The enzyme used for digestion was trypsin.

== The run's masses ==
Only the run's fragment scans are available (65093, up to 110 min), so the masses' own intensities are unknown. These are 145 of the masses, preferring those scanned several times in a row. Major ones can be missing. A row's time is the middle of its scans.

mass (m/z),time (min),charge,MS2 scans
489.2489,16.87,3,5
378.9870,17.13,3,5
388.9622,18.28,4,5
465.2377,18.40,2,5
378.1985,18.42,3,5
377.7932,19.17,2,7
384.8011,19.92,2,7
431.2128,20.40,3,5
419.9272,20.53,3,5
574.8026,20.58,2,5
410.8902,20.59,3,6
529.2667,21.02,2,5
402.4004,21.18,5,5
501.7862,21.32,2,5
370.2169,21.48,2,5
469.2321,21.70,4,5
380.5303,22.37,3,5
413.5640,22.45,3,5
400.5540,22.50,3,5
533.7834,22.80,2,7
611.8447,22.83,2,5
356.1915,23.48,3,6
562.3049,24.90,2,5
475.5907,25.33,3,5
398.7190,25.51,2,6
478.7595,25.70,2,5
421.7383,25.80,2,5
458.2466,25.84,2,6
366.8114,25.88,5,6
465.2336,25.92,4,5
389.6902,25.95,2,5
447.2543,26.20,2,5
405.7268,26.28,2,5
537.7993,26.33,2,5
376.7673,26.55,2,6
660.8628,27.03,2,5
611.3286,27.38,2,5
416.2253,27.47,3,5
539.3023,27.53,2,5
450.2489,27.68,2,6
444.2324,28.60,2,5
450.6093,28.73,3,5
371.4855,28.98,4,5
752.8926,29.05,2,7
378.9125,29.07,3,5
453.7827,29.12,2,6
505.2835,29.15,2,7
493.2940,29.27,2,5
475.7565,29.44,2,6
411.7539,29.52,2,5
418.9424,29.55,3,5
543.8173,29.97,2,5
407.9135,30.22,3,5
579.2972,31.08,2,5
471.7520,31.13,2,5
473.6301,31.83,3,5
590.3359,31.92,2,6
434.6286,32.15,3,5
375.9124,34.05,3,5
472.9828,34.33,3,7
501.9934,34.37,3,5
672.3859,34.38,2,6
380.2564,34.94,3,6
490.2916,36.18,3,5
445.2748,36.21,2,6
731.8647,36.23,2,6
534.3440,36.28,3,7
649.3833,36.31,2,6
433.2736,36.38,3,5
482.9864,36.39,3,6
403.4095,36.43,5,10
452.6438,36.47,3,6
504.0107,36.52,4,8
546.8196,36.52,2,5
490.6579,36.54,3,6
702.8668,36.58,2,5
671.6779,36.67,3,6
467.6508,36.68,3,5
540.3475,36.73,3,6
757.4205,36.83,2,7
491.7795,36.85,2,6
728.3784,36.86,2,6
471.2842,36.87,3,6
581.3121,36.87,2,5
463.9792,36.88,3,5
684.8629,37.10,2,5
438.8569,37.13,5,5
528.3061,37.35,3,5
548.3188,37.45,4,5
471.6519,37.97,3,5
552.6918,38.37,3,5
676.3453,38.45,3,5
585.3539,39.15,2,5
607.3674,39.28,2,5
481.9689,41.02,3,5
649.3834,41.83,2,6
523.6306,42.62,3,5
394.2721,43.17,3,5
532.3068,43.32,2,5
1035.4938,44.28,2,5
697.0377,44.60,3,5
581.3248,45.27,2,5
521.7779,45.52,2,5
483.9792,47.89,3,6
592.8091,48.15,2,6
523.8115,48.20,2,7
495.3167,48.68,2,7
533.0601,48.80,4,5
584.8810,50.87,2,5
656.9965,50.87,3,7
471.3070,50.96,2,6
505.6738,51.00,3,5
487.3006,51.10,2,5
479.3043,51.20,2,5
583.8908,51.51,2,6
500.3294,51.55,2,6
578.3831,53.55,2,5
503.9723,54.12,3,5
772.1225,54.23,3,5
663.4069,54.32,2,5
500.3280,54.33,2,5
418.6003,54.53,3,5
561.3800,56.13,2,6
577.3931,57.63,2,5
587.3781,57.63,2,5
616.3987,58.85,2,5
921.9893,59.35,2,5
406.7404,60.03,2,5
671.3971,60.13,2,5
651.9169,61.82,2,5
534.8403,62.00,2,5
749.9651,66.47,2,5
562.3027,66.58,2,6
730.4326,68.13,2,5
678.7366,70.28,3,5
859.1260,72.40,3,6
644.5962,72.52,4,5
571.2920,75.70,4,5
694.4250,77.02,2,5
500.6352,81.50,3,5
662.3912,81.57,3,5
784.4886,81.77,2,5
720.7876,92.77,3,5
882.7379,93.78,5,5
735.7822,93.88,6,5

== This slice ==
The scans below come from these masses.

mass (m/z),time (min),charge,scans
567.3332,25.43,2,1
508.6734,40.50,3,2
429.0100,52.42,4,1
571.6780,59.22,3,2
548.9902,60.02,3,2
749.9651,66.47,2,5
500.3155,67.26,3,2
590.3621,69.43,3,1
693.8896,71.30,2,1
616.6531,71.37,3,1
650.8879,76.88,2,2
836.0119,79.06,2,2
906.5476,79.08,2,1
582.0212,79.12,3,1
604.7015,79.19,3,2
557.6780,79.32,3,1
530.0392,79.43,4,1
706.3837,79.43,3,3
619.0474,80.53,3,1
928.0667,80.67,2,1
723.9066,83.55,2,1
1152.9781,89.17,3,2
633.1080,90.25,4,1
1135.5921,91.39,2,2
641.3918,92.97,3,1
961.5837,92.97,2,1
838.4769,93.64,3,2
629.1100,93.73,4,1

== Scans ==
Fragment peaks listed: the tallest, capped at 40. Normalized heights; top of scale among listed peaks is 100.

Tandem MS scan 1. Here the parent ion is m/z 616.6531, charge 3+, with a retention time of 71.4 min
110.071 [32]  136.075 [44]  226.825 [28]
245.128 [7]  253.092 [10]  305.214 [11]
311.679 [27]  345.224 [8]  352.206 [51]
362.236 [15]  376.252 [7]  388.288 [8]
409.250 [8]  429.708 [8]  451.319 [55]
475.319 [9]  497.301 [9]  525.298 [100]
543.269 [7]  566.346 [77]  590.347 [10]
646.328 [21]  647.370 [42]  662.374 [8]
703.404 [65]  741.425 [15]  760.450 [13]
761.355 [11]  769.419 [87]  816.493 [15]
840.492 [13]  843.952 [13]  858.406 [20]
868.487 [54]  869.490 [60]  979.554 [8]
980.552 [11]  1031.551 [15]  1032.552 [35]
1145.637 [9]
Call: [TMTpro]-AVDGIETPDWDAVR
Confidence in the match: 90%
Peak labels: y3 = 345.22, y5 = 646.33, y6 = 761.36, y7 = 858.41, y7²⁺ = 429.71, b1 = 376.25, b2 = 475.32, b3 = 590.35, b4 = 647.37, b5 = 760.45, whole tag = 305.21
Probable co-eluting peptide: [TMTpro]-GYPFVYLHDK[TMTpro] (3+), giving y1 = 451.32, b2 = 525.30, y2 = 566.35, y3 = 703.40, b4 = 769.42, y4 = 816.49, b5 = 868.49, y5 = 979.55, b6 = 1031.55

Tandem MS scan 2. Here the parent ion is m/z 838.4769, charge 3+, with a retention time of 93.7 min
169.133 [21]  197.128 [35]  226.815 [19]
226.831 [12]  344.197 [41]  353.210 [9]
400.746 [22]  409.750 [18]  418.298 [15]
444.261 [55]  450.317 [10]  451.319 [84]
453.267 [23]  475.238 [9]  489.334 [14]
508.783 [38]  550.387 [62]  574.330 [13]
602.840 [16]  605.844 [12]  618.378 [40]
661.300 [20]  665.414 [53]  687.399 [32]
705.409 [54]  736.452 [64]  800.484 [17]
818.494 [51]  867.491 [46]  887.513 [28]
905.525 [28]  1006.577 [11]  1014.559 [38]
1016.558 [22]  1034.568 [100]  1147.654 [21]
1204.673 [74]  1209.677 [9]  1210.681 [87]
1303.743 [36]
Call: [TMTpro]-LAESLSEIGVPVFMADVK[TMTpro]
Confidence in the match: 99%
Peak labels: y1 = 451.32, y2 = 550.39, y3 = 665.41, y4 = 736.45, y5 = 867.49, y6 = 1014.56, y8 = 1210.68, y8²⁺ = 605.84, b1 = 418.30, b2 = 489.33, b3 = 618.38, b4 = 705.41, b5 = 818.49, b6 = 905.53, b7 = 1034.57, b8 = 1147.65, b9 = 1204.67, b10 = 1303.74, b4-H2O = 687.40, b5-H2O = 800.48, b6-H2O = 887.51, b7-H2O = 1016.56, a7 = 1006.58, int(VP-CO) = 169.13, int(VP) = 197.13, int(PVF) = 344.20, int(PVFM) = 475.24, int(PVFMAD) = 661.30

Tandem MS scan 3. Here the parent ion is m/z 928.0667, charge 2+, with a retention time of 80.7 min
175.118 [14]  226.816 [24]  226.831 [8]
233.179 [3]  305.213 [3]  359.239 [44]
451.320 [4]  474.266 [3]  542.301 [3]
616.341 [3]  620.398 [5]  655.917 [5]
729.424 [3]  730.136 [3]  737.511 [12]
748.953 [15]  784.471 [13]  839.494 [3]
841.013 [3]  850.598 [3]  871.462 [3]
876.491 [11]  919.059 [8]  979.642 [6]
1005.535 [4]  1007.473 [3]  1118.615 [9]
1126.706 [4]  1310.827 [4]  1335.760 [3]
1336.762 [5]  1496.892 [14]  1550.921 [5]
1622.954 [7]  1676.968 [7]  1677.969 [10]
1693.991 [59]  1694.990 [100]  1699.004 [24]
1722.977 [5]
Call: [TMTpro]-K[TMTpro]LEFLAADALR
Confidence in the match: 99%
Peak labels: y1 = 175.12, y3 = 359.24, y4 = 474.27, y6 = 616.34, y7 = 729.42, y8 = 876.49, y9 = 1005.54, y10 = 1118.62, b1 = 737.51, b2 = 850.60, b3 = 979.64, b4 = 1126.71, b5²⁺ = 620.40, b6 = 1310.83, b6²⁺ = 655.92, b8 = 1496.89, b8²⁺ = 748.95, b9²⁺ = 784.47, b10²⁺ = 841.01, precursor-H2O²⁺ = 919.06, whole tag = 305.21

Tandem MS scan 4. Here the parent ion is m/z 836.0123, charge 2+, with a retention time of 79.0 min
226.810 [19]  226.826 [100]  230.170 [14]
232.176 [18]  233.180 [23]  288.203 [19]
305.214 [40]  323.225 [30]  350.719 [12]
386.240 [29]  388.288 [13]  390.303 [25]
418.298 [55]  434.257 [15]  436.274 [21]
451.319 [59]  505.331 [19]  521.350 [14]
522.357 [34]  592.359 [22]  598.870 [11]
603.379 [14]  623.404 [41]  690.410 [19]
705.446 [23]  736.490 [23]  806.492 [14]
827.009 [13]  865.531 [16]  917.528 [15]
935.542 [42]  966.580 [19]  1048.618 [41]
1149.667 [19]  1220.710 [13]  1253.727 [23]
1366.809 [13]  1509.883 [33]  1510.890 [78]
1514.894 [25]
Call: [TMTpro]-LSSLTELTAK[TMTpro]
Confidence in the match: 99%
Peak labels: y1 = 451.32, y2 = 522.36, y3 = 623.40, y4 = 736.49, y5 = 865.53, y6 = 966.58, y9 = 1253.73, b1 = 418.30, b2 = 505.33, b3 = 592.36, b4 = 705.45, b5 = 806.49, b6 = 935.54, b7 = 1048.62, b8 = 1149.67, b9 = 1220.71, b6-H2O = 917.53, a1 = 390.30, precursor-H2O²⁺ = 827.01, whole tag = 305.21

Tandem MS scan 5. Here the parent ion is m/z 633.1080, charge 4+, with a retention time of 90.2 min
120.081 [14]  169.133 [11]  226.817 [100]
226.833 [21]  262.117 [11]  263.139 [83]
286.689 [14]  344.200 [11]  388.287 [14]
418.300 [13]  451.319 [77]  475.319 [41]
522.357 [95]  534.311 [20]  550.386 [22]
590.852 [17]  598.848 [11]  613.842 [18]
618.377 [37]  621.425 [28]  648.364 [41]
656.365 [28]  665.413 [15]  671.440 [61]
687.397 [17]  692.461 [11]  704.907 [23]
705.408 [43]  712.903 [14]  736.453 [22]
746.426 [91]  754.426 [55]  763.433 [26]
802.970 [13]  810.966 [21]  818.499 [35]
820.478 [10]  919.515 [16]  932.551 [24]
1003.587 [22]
Relative to scan 2, the neutral mass is about 15.99 Da heavier. The peaks in common include scan 2's b1, b3, b4, b5, y1, y2, y3 and y4. Shifted by that mass, divided by the ion's charge: that scan's y8²⁺ to 613.84.
Call: [TMTpro]-LAESLSEIGVPVFM[Oxidation]ADVK[TMTpro]
Confidence in the match: 99%
Peak labels: y1 = 451.32, y2 = 550.39, y3 = 665.41, y4 = 736.45, y8²⁺ = 613.84, b1 = 418.30, b3 = 618.38, b4 = 705.41, b5 = 818.50, b4-H2O = 687.40, Imm-F = 120.08

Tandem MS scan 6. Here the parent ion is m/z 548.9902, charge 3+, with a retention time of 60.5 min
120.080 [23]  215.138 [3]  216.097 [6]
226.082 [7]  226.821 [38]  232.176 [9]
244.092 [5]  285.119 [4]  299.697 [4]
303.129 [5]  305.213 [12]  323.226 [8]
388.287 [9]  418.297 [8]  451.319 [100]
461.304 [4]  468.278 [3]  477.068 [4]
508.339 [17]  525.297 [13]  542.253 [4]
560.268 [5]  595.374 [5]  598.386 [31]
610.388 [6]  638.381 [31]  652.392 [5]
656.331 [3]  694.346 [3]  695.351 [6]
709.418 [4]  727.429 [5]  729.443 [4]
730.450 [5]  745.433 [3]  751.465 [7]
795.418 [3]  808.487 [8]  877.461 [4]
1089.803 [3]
Call: [TMTpro]-YGLIGANGSGK[TMTpro]
Confidence in the match: 99%
Peak labels: y1 = 451.32, y2 = 508.34, y3 = 595.37, y4 = 652.39, b1 = 468.28, b2 = 525.30, b3 = 638.38, b4 = 751.47, b5 = 808.49, y7-NH3 = 877.46, a3 = 610.39, whole tag = 305.21

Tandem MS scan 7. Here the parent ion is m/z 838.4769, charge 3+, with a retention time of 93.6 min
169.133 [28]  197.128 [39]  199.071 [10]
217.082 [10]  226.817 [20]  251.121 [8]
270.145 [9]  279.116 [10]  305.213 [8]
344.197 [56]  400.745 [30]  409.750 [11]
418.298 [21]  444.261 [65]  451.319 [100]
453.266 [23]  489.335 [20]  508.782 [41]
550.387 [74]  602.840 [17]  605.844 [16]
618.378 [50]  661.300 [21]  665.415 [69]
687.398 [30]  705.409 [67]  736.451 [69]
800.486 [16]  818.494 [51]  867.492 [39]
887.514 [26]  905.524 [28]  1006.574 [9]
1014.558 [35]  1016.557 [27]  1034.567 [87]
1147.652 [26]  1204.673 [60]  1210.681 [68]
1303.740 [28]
Same precursor as scan 2 and at about the same time. The peaks in common include scan 2's y1, y2, y3, y4, y5, y6, y8 and y8²⁺.
Call: [TMTpro]-LAESLSEIGVPVFMADVK[TMTpro]
Confidence in the match: 99%
Peak labels: y1 = 451.32, y2 = 550.39, y3 = 665.42, y4 = 736.45, y5 = 867.49, y6 = 1014.56, y8 = 1210.68, y8²⁺ = 605.84, b1 = 418.30, b2 = 489.34, b3 = 618.38, b4 = 705.41, b5 = 818.49, b6 = 905.52, b7 = 1034.57, b8 = 1147.65, b9 = 1204.67, b10 = 1303.74, b4-H2O = 687.40, b5-H2O = 800.49, b6-H2O = 887.51, b7-H2O = 1016.56, a7 = 1006.57, int(VP-CO) = 169.13, int(VP) = 197.13, int(ES-H2O) = 199.07, int(ES) = 217.08, int(FM-CO) = 251.12, int(FM) = 279.12, int(PVF) = 344.20, int(PVFMAD) = 661.30, whole tag = 305.21

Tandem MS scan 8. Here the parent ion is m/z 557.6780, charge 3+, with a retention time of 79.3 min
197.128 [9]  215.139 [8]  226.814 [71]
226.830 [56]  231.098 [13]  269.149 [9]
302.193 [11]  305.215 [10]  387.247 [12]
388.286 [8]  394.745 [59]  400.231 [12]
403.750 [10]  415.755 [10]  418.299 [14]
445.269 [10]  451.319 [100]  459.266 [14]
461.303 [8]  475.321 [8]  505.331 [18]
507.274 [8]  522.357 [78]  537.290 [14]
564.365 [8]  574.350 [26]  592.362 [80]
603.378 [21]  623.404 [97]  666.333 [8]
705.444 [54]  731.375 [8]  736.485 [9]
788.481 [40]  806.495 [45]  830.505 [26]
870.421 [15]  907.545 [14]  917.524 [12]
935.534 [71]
The same neutral mass as scan 4, in a different charge state and at about the same time. Shared peaks include that scan's b3, b4, b5, b6, y1, y2, y3 and y4.
Call: [TMTpro]-LSSLTELTAK[TMTpro]
Confidence in the match: 99%
Peak labels: y1 = 451.32, y2 = 522.36, y3 = 623.40, y4 = 736.49, b1 = 418.30, b2 = 505.33, b3 = 592.36, b4 = 705.44, b5 = 806.50, b6 = 935.53, b3-H2O = 574.35, b5-H2O = 788.48, b6-H2O = 917.52, a3 = 564.37, a6 = 907.55, int(LT-H2O) = 197.13, int(LT) = 215.14, int(TE) = 231.10, whole tag = 305.22

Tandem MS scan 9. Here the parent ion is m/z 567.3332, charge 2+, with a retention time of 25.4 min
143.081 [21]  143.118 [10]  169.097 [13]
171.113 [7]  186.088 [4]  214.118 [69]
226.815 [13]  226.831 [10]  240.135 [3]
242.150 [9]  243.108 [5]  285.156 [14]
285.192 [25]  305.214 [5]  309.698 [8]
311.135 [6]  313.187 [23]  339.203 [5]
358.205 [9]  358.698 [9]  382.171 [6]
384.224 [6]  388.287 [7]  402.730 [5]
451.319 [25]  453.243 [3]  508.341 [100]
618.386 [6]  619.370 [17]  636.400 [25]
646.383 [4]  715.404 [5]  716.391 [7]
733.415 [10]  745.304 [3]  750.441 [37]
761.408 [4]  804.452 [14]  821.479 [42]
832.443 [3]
Call: AAAVANQGK[TMTpro]
Confidence in the match: 99%
Peak labels: y1 = 451.32, y2 = 508.34, y3 = 636.40, y4 = 750.44, y5 = 821.48, b2 = 143.08, b3 = 214.12, b4 = 313.19, b5 = 384.22, y3-H2O = 618.39, y3-NH3 = 619.37, y4-NH3 = 733.42, y5-NH3 = 804.45, y5-NH3²⁺ = 402.73, a4 = 285.19, int(AV-CO) = 143.12, int(AV) = 171.11, int(AN) = 186.09, int(AAV) = 242.15, int(NQ) = 243.11, int(VAN) = 285.16, whole tag = 305.21

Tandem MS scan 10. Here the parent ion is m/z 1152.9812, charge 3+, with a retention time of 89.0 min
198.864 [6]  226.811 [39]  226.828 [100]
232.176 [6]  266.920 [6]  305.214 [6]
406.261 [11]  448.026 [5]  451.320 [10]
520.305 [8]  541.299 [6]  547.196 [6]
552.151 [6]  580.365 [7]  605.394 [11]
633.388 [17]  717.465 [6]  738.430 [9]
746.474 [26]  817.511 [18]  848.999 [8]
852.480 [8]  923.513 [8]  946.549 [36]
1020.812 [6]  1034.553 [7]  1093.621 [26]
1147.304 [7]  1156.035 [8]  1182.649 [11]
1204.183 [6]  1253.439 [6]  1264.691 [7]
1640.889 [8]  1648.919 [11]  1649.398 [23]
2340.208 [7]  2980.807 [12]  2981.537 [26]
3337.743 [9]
Call: [TMTpro]-TNILAEFPVAWVDK[TMTpro]NVQANGTEK[TMTpro]
Confidence in the match: 99%
Peak labels: y1 = 451.32, y2 = 580.37, y4 = 738.43, y5 = 852.48, y6 = 923.51, y9 = 1264.69, y10²⁺ = 849.00, y16²⁺ = 1182.65, b1 = 406.26, b2 = 520.31, b3 = 633.39, b4 = 746.47, b5 = 817.51, b6 = 946.55, b7 = 1093.62, y7-NH3 = 1034.55, a3 = 605.39, precursor-NH3³⁺ = 1147.30, whole tag = 305.21

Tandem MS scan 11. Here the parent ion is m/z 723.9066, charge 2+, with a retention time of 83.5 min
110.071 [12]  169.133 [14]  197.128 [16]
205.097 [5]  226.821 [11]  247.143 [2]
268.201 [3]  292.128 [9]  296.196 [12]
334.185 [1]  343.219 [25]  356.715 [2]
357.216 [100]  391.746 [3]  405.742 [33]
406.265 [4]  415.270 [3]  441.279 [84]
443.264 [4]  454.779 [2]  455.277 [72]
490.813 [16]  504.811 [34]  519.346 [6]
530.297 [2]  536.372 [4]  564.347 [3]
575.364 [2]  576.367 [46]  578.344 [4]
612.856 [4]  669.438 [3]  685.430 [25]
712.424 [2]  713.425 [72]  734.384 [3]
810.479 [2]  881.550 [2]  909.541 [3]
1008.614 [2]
Call: [TMTpro]-TLGHPVVFSW
Confidence in the match: 99%
Peak labels: y1 = 205.10, y2 = 292.13, y6 = 734.38, b1 = 406.27, b2 = 519.35, b3 = 576.37, b4 = 713.43, b5 = 810.48, b5²⁺ = 405.74, b6 = 909.54, b6²⁺ = 455.28, b7 = 1008.61, b7²⁺ = 504.81, b8²⁺ = 578.34, b9-H2O²⁺ = 612.86, a4 = 685.43, a6 = 881.55, int(PV-CO) = 169.13, int(PV) = 197.13, int(VF) = 247.14, int(PVV) = 296.20, int(HPV) = 334.19, int(PVVF) = 443.26, int(PVVFS) = 530.30, Imm-H = 110.07

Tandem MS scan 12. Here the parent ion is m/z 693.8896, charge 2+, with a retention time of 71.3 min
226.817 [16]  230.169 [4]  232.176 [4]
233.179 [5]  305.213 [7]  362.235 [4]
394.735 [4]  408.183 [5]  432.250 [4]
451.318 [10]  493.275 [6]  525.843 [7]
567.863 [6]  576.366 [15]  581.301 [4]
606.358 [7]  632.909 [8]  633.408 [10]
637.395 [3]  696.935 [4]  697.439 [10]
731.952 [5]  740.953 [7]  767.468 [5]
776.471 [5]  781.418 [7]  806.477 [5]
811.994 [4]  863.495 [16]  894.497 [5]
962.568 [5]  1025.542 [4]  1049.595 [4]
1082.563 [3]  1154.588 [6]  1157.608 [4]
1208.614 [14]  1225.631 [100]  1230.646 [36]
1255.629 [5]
Call: [TMTpro]-GMLSLGVSYR
Confidence in the match: 99%
Peak labels: y5 = 581.30, y7 = 781.42, y8 = 894.50, y9 = 1025.54, b1 = 362.24, b2 = 493.28, b3 = 606.36, b5 = 806.48, b6 = 863.50, b7 = 962.57, b8 = 1049.60, y3-NH3 = 408.18, whole tag = 305.21

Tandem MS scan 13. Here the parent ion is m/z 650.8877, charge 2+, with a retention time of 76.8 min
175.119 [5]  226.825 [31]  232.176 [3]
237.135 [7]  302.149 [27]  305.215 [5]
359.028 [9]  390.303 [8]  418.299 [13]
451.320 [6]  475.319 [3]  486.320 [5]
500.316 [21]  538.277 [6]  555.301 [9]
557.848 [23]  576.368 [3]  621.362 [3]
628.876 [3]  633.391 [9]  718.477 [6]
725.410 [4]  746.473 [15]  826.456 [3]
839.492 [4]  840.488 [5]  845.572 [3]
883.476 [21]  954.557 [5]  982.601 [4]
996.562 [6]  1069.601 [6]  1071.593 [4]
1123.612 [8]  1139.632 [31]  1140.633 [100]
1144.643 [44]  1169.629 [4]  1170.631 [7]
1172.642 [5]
Call: [TMTpro]-IGTGLPRPW
Confidence in the match: 99%
Peak labels: y2 = 302.15, y4 = 555.30, y6 = 725.41, y7 = 826.46, y8 = 883.48, b1 = 418.30, b2 = 475.32, b3 = 576.37, b4 = 633.39, b5 = 746.47, b7²⁺ = 500.32, y4-NH3 = 538.28, b7-NH3 = 982.60, a1 = 390.30, a5 = 718.48, whole tag = 305.22

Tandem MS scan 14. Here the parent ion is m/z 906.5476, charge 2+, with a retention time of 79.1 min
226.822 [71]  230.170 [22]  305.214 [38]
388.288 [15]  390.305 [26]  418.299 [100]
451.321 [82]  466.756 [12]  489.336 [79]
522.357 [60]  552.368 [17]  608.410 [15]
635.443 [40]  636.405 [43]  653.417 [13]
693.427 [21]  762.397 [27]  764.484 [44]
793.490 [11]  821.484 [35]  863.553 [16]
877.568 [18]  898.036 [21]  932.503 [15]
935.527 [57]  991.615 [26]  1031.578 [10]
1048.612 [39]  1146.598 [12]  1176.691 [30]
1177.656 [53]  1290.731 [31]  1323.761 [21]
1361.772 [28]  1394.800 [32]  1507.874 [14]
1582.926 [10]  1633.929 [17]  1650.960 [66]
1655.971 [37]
Call: [TMTpro]-LAFGQNIELAK[TMTpro]
Confidence in the match: 99%
Peak labels: y1 = 451.32, y2 = 522.36, y3 = 635.44, y4 = 764.48, y5 = 877.57, y6 = 991.62, y8 = 1176.69, y9 = 1323.76, y10 = 1394.80, b1 = 418.30, b2 = 489.34, b3 = 636.41, b4 = 693.43, b5 = 821.48, b6 = 935.53, b7 = 1048.61, b8 = 1177.66, b9 = 1290.73, b10 = 1361.77, b7-NH3 = 1031.58, a1 = 390.31, a3 = 608.41, a5 = 793.49, precursor-NH3²⁺ = 898.04, whole tag = 305.21

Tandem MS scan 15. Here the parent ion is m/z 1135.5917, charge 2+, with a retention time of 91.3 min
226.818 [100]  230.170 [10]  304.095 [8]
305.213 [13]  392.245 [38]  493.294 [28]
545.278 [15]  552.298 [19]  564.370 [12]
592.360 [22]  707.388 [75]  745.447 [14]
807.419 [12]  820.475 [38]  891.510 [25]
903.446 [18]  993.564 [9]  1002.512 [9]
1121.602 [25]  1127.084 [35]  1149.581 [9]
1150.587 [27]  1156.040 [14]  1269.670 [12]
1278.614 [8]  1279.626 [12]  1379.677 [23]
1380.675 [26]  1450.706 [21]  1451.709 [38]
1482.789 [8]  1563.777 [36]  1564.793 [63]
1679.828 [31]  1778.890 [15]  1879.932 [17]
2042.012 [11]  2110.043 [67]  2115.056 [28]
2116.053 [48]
Call: [TMTpro]-STVDLATEFVNMIQNQR
Confidence in the match: 99%
Peak labels: y4 = 545.28, y7 = 903.45, y8 = 1002.51, y9 = 1149.58, y10 = 1278.61, y11 = 1379.68, y12 = 1450.71, y13 = 1563.78, b1 = 392.25, b2 = 493.29, b3 = 592.36, b4 = 707.39, b5 = 820.48, b6 = 891.51, b8 = 1121.60, a3 = 564.37, precursor-NH3²⁺ = 1127.08, whole tag = 305.21, y10 isotope = 1279.63, y11 isotope = 1380.68, y13 isotope = 1564.79

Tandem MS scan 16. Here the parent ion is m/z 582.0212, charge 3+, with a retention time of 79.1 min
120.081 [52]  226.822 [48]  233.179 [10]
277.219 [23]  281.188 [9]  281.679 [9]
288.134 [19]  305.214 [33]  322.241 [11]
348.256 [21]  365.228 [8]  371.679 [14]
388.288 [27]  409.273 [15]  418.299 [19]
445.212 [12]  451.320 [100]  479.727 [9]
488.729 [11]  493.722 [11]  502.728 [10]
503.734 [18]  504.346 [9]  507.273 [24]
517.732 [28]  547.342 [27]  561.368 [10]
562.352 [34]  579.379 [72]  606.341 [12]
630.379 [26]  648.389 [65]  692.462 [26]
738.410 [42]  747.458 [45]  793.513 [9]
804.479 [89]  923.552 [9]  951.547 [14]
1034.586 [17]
Call: [TMTpro]-LETVGFTLQK[TMTpro]
Confidence in the match: 99%
Peak labels: y1 = 451.32, y2 = 579.38, y3 = 692.46, y4 = 793.51, b1 = 418.30, b2 = 547.34, b3 = 648.39, b4 = 747.46, b5 = 804.48, b6 = 951.55, y2-H2O = 561.37, y2-NH3 = 562.35, y2-NH3²⁺ = 281.68, y5-NH3 = 923.55, b3-H2O = 630.38, b7-H2O = 1034.59, Imm-F = 120.08, whole tag = 305.21

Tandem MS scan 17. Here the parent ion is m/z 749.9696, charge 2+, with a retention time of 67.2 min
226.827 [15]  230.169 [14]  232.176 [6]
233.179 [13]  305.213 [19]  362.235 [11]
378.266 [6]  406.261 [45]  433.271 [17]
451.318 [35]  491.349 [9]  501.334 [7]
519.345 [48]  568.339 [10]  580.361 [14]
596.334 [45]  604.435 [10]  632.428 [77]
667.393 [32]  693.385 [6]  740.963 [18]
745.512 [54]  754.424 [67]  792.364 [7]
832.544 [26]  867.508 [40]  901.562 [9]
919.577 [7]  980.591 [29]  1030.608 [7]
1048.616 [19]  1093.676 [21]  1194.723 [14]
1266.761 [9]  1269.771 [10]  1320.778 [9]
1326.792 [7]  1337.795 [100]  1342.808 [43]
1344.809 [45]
Call: [TMTpro]-TLLLSSEK[TMTpro]
Confidence in the match: 99%
Peak labels: y1 = 451.32, y2 = 580.36, y3 = 667.39, y4 = 754.42, y5 = 867.51, y6 = 980.59, y7 = 1093.68, b1 = 406.26, b2 = 519.35, b3 = 632.43, b4 = 745.51, b5 = 832.54, b6 = 919.58, b7 = 1048.62, b2-H2O = 501.33, b6-H2O = 901.56, b7-H2O = 1030.61, a1 = 378.27, a2 = 491.35, a3 = 604.44, precursor-H2O²⁺ = 740.96, whole tag = 305.21

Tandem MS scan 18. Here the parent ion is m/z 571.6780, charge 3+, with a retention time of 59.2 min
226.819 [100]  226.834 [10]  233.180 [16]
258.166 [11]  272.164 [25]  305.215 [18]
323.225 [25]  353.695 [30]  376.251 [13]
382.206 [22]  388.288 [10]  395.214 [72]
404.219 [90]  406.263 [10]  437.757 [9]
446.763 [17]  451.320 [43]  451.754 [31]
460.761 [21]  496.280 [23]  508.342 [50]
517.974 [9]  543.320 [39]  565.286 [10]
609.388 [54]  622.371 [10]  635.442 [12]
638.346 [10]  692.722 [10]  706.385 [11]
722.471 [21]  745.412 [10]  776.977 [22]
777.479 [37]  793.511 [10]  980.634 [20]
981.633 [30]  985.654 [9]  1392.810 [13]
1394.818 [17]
Call: [TMTpro]-THYTLALTGK[TMTpro]
Confidence in the match: 99%
Peak labels: y1 = 451.32, y2 = 508.34, y3 = 609.39, y4 = 722.47, y5 = 793.51, b1 = 406.26, b2 = 543.32, b2²⁺ = 272.16, b3 = 706.39, b3²⁺ = 353.70, b4²⁺ = 404.22, b5²⁺ = 460.76, b6²⁺ = 496.28, b4-H2O²⁺ = 395.21, b5-H2O²⁺ = 451.75, whole tag = 305.22

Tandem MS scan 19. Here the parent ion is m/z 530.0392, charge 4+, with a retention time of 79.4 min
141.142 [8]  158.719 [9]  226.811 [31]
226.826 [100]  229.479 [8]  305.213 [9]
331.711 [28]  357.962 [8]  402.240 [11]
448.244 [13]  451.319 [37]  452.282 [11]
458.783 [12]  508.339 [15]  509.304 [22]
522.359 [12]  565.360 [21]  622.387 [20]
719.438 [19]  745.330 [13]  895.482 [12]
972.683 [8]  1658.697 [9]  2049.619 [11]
Call: [TMTpro]-FGISEGMVMAAGPGGK[TMTpro]
Confidence in the match: 99%
Peak labels: y1 = 451.32, y2 = 508.34, y3 = 565.36, y4²⁺ = 331.71, y5 = 719.44, b1 = 452.28, b2 = 509.30, b3 = 622.39, b6 = 895.48, whole tag = 305.21

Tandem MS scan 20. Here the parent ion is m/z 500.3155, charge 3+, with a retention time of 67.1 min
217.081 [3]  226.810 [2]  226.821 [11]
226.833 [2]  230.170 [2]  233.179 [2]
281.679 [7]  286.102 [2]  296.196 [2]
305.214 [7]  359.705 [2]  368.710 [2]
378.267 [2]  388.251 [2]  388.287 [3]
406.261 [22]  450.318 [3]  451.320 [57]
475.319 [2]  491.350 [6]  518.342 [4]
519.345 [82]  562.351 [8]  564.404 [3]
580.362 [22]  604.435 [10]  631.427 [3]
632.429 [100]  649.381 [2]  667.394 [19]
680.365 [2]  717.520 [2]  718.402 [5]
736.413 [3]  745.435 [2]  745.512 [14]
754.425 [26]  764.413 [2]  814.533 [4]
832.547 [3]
Same neutral mass as scan 17, at another charge and at about the same time. Shared peaks include that scan's b2, b3, b4, b5, y1, y2, y3 and y4.
Call: [TMTpro]-TLLLSSEK[TMTpro]
Confidence in the match: 99%
Peak labels: y1 = 451.32, y2 = 580.36, y3 = 667.39, y4 = 754.43, b1 = 406.26, b2 = 519.35, b3 = 632.43, b4 = 745.51, b5 = 832.55, y2-H2O = 562.35, y2-H2O²⁺ = 281.68, y3-H2O = 649.38, y4-H2O = 736.41, y4-H2O²⁺ = 368.71, b5-H2O = 814.53, a1 = 378.27, a2 = 491.35, a3 = 604.44, a4 = 717.52, int(SE) = 217.08, whole tag = 305.21

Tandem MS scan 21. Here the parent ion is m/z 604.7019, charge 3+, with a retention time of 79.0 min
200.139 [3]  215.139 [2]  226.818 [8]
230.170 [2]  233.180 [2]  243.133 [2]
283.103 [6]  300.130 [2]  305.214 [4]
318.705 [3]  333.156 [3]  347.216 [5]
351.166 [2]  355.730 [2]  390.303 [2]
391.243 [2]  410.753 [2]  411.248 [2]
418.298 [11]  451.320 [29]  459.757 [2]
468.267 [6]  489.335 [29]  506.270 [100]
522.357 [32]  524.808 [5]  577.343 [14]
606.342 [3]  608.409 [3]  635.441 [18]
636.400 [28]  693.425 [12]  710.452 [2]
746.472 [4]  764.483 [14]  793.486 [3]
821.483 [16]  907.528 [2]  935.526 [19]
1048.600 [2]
Same neutral mass as scan 14, at another charge and at about the same time. Shared peaks include scan 14's b3, b4, b5, b6, y1, y2, y3 and y4.
Call: [TMTpro]-LAFGQNIELAK[TMTpro]
Confidence in the match: 99%
Peak labels: y1 = 451.32, y2 = 522.36, y3 = 635.44, y4 = 764.48, b1 = 418.30, b2 = 489.34, b3 = 636.40, b4 = 693.43, b5 = 821.48, b6 = 935.53, y4-H2O = 746.47, a1 = 390.30, a3 = 608.41, a5 = 793.49, a6 = 907.53, int(IE-CO) = 215.14, int(IE) = 243.13, int(GQN) = 300.13, int(FGQ) = 333.16, whole tag = 305.21

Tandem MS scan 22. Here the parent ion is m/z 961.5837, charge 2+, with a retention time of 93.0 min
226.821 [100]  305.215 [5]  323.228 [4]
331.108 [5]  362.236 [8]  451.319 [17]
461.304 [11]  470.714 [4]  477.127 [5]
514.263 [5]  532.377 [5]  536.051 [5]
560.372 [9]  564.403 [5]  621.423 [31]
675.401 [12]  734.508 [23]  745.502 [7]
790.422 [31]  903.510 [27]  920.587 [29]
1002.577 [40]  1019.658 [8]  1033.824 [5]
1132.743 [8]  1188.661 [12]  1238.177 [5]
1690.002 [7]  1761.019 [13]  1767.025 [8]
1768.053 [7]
Call: [TMTpro]-GVVDDLVWLGLK[TMTpro]
Confidence in the match: 99%
Peak labels: y1 = 451.32, y2 = 564.40, y3 = 621.42, y4 = 734.51, y5 = 920.59, y6 = 1019.66, y7 = 1132.74, b1 = 362.24, b2 = 461.30, b3 = 560.37, b4 = 675.40, b5 = 790.42, b6 = 903.51, b7 = 1002.58, b8 = 1188.66, a3 = 532.38, int(DLVW) = 514.26, whole tag = 305.22

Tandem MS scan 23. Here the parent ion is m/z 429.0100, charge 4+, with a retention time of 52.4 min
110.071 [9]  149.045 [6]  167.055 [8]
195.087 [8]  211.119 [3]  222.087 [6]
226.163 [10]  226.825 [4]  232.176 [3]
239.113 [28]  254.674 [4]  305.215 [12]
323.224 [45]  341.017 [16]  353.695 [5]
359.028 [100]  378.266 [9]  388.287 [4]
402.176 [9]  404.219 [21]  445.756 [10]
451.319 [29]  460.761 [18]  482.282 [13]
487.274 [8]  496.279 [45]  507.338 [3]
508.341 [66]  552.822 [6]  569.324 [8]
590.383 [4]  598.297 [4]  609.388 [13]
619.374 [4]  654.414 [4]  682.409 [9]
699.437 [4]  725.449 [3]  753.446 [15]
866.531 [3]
Same neutral mass as scan 18, at another charge, but 7 min earlier. Recurring here: scan 18's b3²⁺, b4²⁺, b5²⁺, b6²⁺, y1, y2 and y3.
Call: [TMTpro]-THYTLALTGK[TMTpro]
Confidence in the match: 98%
Peak labels: y1 = 451.32, y1²⁺ = 226.16, y2 = 508.34, y2²⁺ = 254.67, y3 = 609.39, b3²⁺ = 353.70, b4²⁺ = 404.22, b5²⁺ = 460.76, b6²⁺ = 496.28, b7²⁺ = 552.82, b6-H2O²⁺ = 487.27, a1 = 378.27, int(HYT) = 402.18, Imm-H = 110.07, whole tag = 305.22

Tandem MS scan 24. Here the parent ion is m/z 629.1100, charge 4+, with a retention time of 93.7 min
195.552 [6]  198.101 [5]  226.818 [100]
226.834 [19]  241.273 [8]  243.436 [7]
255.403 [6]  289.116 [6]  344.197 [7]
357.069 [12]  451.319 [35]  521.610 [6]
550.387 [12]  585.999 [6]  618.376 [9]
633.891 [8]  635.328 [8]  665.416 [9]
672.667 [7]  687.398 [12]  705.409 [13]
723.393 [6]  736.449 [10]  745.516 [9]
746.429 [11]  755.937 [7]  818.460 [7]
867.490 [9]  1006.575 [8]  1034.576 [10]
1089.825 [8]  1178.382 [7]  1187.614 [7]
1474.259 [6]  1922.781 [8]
The same neutral mass as scan 2, in a different charge state and at about the same time. The peaks in common include that scan's b3, b4, b7, y1, y2, y3, y4 and y5.
Call: [TMTpro]-LAESLSEIGVPVFMADVK[TMTpro]
Confidence in the match: 90%
Peak labels: y1 = 451.32, y2 = 550.39, y3 = 665.42, y4 = 736.45, y5 = 867.49, b3 = 618.38, b4 = 705.41, b7 = 1034.58, b4-H2O = 687.40, a7 = 1006.58, int(PVF) = 344.20

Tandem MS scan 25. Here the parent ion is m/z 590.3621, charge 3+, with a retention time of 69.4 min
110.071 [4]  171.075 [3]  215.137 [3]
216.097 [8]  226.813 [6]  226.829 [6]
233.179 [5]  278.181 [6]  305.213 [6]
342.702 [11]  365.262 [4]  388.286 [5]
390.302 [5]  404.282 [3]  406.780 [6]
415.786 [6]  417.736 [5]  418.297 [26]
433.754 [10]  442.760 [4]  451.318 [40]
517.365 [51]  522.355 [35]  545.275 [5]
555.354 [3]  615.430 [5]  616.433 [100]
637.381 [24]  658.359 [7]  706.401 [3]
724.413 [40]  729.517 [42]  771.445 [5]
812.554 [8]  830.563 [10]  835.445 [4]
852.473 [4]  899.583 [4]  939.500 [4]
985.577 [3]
Call: [TMTpro]-LVVLTSQSDAK[TMTpro]
Confidence in the match: 99%
Peak labels: y1 = 451.32, y2 = 522.36, y3 = 637.38, y4 = 724.41, y5 = 852.47, y6 = 939.50, b1 = 418.30, b2 = 517.37, b3 = 616.43, b4 = 729.52, b5 = 830.56, y4-H2O = 706.40, y5-NH3 = 835.45, y5-H2O²⁺ = 417.74, b5-H2O = 812.55, b6-H2O = 899.58, a1 = 390.30, int(LT) = 215.14, int(SQ) = 216.10, whole tag = 305.21
Probable co-eluting peptide: [TMTpro]-IHEVTLILANGQR (3+), giving y5 = 545.28, b2 = 555.35, y6 = 658.36, y7 = 771.45, y9 = 985.58

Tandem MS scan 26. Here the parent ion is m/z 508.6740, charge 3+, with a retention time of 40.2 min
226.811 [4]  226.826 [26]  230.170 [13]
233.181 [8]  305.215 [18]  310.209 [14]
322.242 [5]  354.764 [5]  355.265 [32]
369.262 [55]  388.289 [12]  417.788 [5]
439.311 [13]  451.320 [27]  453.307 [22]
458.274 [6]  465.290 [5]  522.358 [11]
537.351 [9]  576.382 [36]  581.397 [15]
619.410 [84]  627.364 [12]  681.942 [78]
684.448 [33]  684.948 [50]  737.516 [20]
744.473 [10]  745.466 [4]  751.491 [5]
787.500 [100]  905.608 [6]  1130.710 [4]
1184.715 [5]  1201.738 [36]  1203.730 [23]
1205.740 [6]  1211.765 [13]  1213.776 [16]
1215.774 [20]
Call: no confident match

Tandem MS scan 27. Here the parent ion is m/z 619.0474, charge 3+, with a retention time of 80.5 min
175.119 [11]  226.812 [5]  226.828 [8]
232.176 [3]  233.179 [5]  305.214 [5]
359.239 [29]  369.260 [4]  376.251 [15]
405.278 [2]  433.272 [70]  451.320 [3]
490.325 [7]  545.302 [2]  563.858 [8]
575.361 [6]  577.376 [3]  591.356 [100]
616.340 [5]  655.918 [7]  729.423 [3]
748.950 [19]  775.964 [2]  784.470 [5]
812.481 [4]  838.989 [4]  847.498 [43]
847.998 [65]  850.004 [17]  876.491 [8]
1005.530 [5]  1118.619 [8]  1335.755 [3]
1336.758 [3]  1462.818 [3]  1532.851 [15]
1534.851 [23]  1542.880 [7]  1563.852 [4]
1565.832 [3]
The same neutral mass as scan 3, in a different charge state and at about the same time. Shared peaks include scan 3's b9²⁺, y1, y3, y6, y7, y8, y9 and y10.
Call: [TMTpro]-K[TMTpro]LEFLAADALR
Confidence in the match: 99%
Peak labels: y1 = 175.12, y3 = 359.24, y5 = 545.30, y6 = 616.34, y7 = 729.42, y8 = 876.49, y9 = 1005.53, y10 = 1118.62, b1²⁺ = 369.26, b3²⁺ = 490.33, b4²⁺ = 563.86, b6²⁺ = 655.92, b8²⁺ = 748.95, b9²⁺ = 784.47, whole tag = 305.21

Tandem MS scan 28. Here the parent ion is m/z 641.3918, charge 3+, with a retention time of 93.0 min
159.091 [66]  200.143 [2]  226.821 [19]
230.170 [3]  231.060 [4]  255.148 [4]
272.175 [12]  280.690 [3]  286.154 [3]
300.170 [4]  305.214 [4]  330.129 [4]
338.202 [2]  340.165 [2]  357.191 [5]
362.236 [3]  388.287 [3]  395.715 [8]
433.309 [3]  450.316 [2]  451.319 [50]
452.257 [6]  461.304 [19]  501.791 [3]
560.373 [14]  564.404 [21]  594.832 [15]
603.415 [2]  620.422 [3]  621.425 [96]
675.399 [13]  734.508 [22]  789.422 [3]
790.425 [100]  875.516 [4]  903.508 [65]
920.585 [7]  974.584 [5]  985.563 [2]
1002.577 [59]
Same neutral mass as scan 22, at another charge and at about the same time. Shared peaks include that scan's b5, b6, b7, y1, y2, y3, y4 and y5.
Call: [TMTpro]-GVVDDLVWLGLK[TMTpro]
Confidence in the match: 99%
Peak labels: y1 = 451.32, y2 = 564.40, y3 = 621.43, y4 = 734.51, y5 = 920.59, b1 = 362.24, b2 = 461.30, b3 = 560.37, b4 = 675.40, b5 = 790.43, b6 = 903.51, b7 = 1002.58, y3-H2O = 603.42, a2 = 433.31, a6 = 875.52, a7 = 974.58, int(DD) = 231.06, int(WL-CO) = 272.18, int(VW) = 286.15, int(WL) = 300.17, int(VDD) = 330.13, int(WLG) = 357.19, Imm-W = 159.09, whole tag = 305.21

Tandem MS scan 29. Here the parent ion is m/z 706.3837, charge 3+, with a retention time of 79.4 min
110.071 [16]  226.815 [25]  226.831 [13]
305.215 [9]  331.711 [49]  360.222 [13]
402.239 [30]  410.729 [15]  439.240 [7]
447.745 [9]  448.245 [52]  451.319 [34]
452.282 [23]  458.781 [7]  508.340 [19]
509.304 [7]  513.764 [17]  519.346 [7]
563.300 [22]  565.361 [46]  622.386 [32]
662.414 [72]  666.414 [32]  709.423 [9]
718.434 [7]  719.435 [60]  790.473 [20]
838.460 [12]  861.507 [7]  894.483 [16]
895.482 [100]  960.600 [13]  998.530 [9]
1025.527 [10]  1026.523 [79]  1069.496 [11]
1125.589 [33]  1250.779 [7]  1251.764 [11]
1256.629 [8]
The same neutral mass as scan 19, in a different charge state and at about the same time. Recurring here: that scan's b2, b3, b6, y1, y2, y3, y4²⁺ and y5.
Call: [TMTpro]-FGISEGMVMAAGPGGK[TMTpro]
Confidence in the match: 99%
Peak labels: y1 = 451.32, y2 = 508.34, y3 = 565.36, y4 = 662.41, y4²⁺ = 331.71, y5 = 719.44, y5²⁺ = 360.22, y6 = 790.47, y7 = 861.51, b1 = 452.28, b2 = 509.30, b3 = 622.39, b4 = 709.42, b5 = 838.46, b6 = 895.48, b7 = 1026.52, b8 = 1125.59, b9 = 1256.63, a7 = 998.53, whole tag = 305.22

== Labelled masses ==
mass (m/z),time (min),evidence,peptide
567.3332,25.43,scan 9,AAAVANQGK[TMTpro]
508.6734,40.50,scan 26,unlabelled
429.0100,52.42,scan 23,[TMTpro]-THYTLALTGK[TMTpro]
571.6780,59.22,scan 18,[TMTpro]-THYTLALTGK[TMTpro]
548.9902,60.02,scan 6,[TMTpro]-YGLIGANGSGK[TMTpro]
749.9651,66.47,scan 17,[TMTpro]-TLLLSSEK[TMTpro]
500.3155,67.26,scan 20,[TMTpro]-TLLLSSEK[TMTpro]
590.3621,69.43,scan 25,[TMTpro]-LVVLTSQSDAK[TMTpro]
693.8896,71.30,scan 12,[TMTpro]-GMLSLGVSYR
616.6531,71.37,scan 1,[TMTpro]-AVDGIETPDWDAVR
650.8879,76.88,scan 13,[TMTpro]-IGTGLPRPW
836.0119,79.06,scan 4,[TMTpro]-LSSLTELTAK[TMTpro]
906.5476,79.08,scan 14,[TMTpro]-LAFGQNIELAK[TMTpro]
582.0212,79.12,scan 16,[TMTpro]-LETVGFTLQK[TMTpro]
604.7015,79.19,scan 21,[TMTpro]-LAFGQNIELAK[TMTpro]
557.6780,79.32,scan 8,[TMTpro]-LSSLTELTAK[TMTpro]
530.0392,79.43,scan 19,[TMTpro]-FGISEGMVMAAGPGGK[TMTpro]
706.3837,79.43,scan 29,[TMTpro]-FGISEGMVMAAGPGGK[TMTpro]
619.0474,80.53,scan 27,[TMTpro]-K[TMTpro]LEFLAADALR
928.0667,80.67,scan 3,[TMTpro]-K[TMTpro]LEFLAADALR
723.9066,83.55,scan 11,[TMTpro]-TLGHPVVFSW
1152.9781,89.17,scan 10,[TMTpro]-TNILAEFPVAWVDK[TMTpro]NVQANGTEK[TMTpro]
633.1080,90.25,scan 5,[TMTpro]-LAESLSEIGVPVFM[Oxidation]ADVK[TMTpro]
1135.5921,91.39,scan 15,[TMTpro]-STVDLATEFVNMIQNQR
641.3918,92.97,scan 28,[TMTpro]-GVVDDLVWLGLK[TMTpro]
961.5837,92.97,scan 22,[TMTpro]-GVVDDLVWLGLK[TMTpro]
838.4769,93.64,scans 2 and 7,[TMTpro]-LAESLSEIGVPVFMADVK[TMTpro]
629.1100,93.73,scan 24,[TMTpro]-LAESLSEIGVPVFMADVK[TMTpro]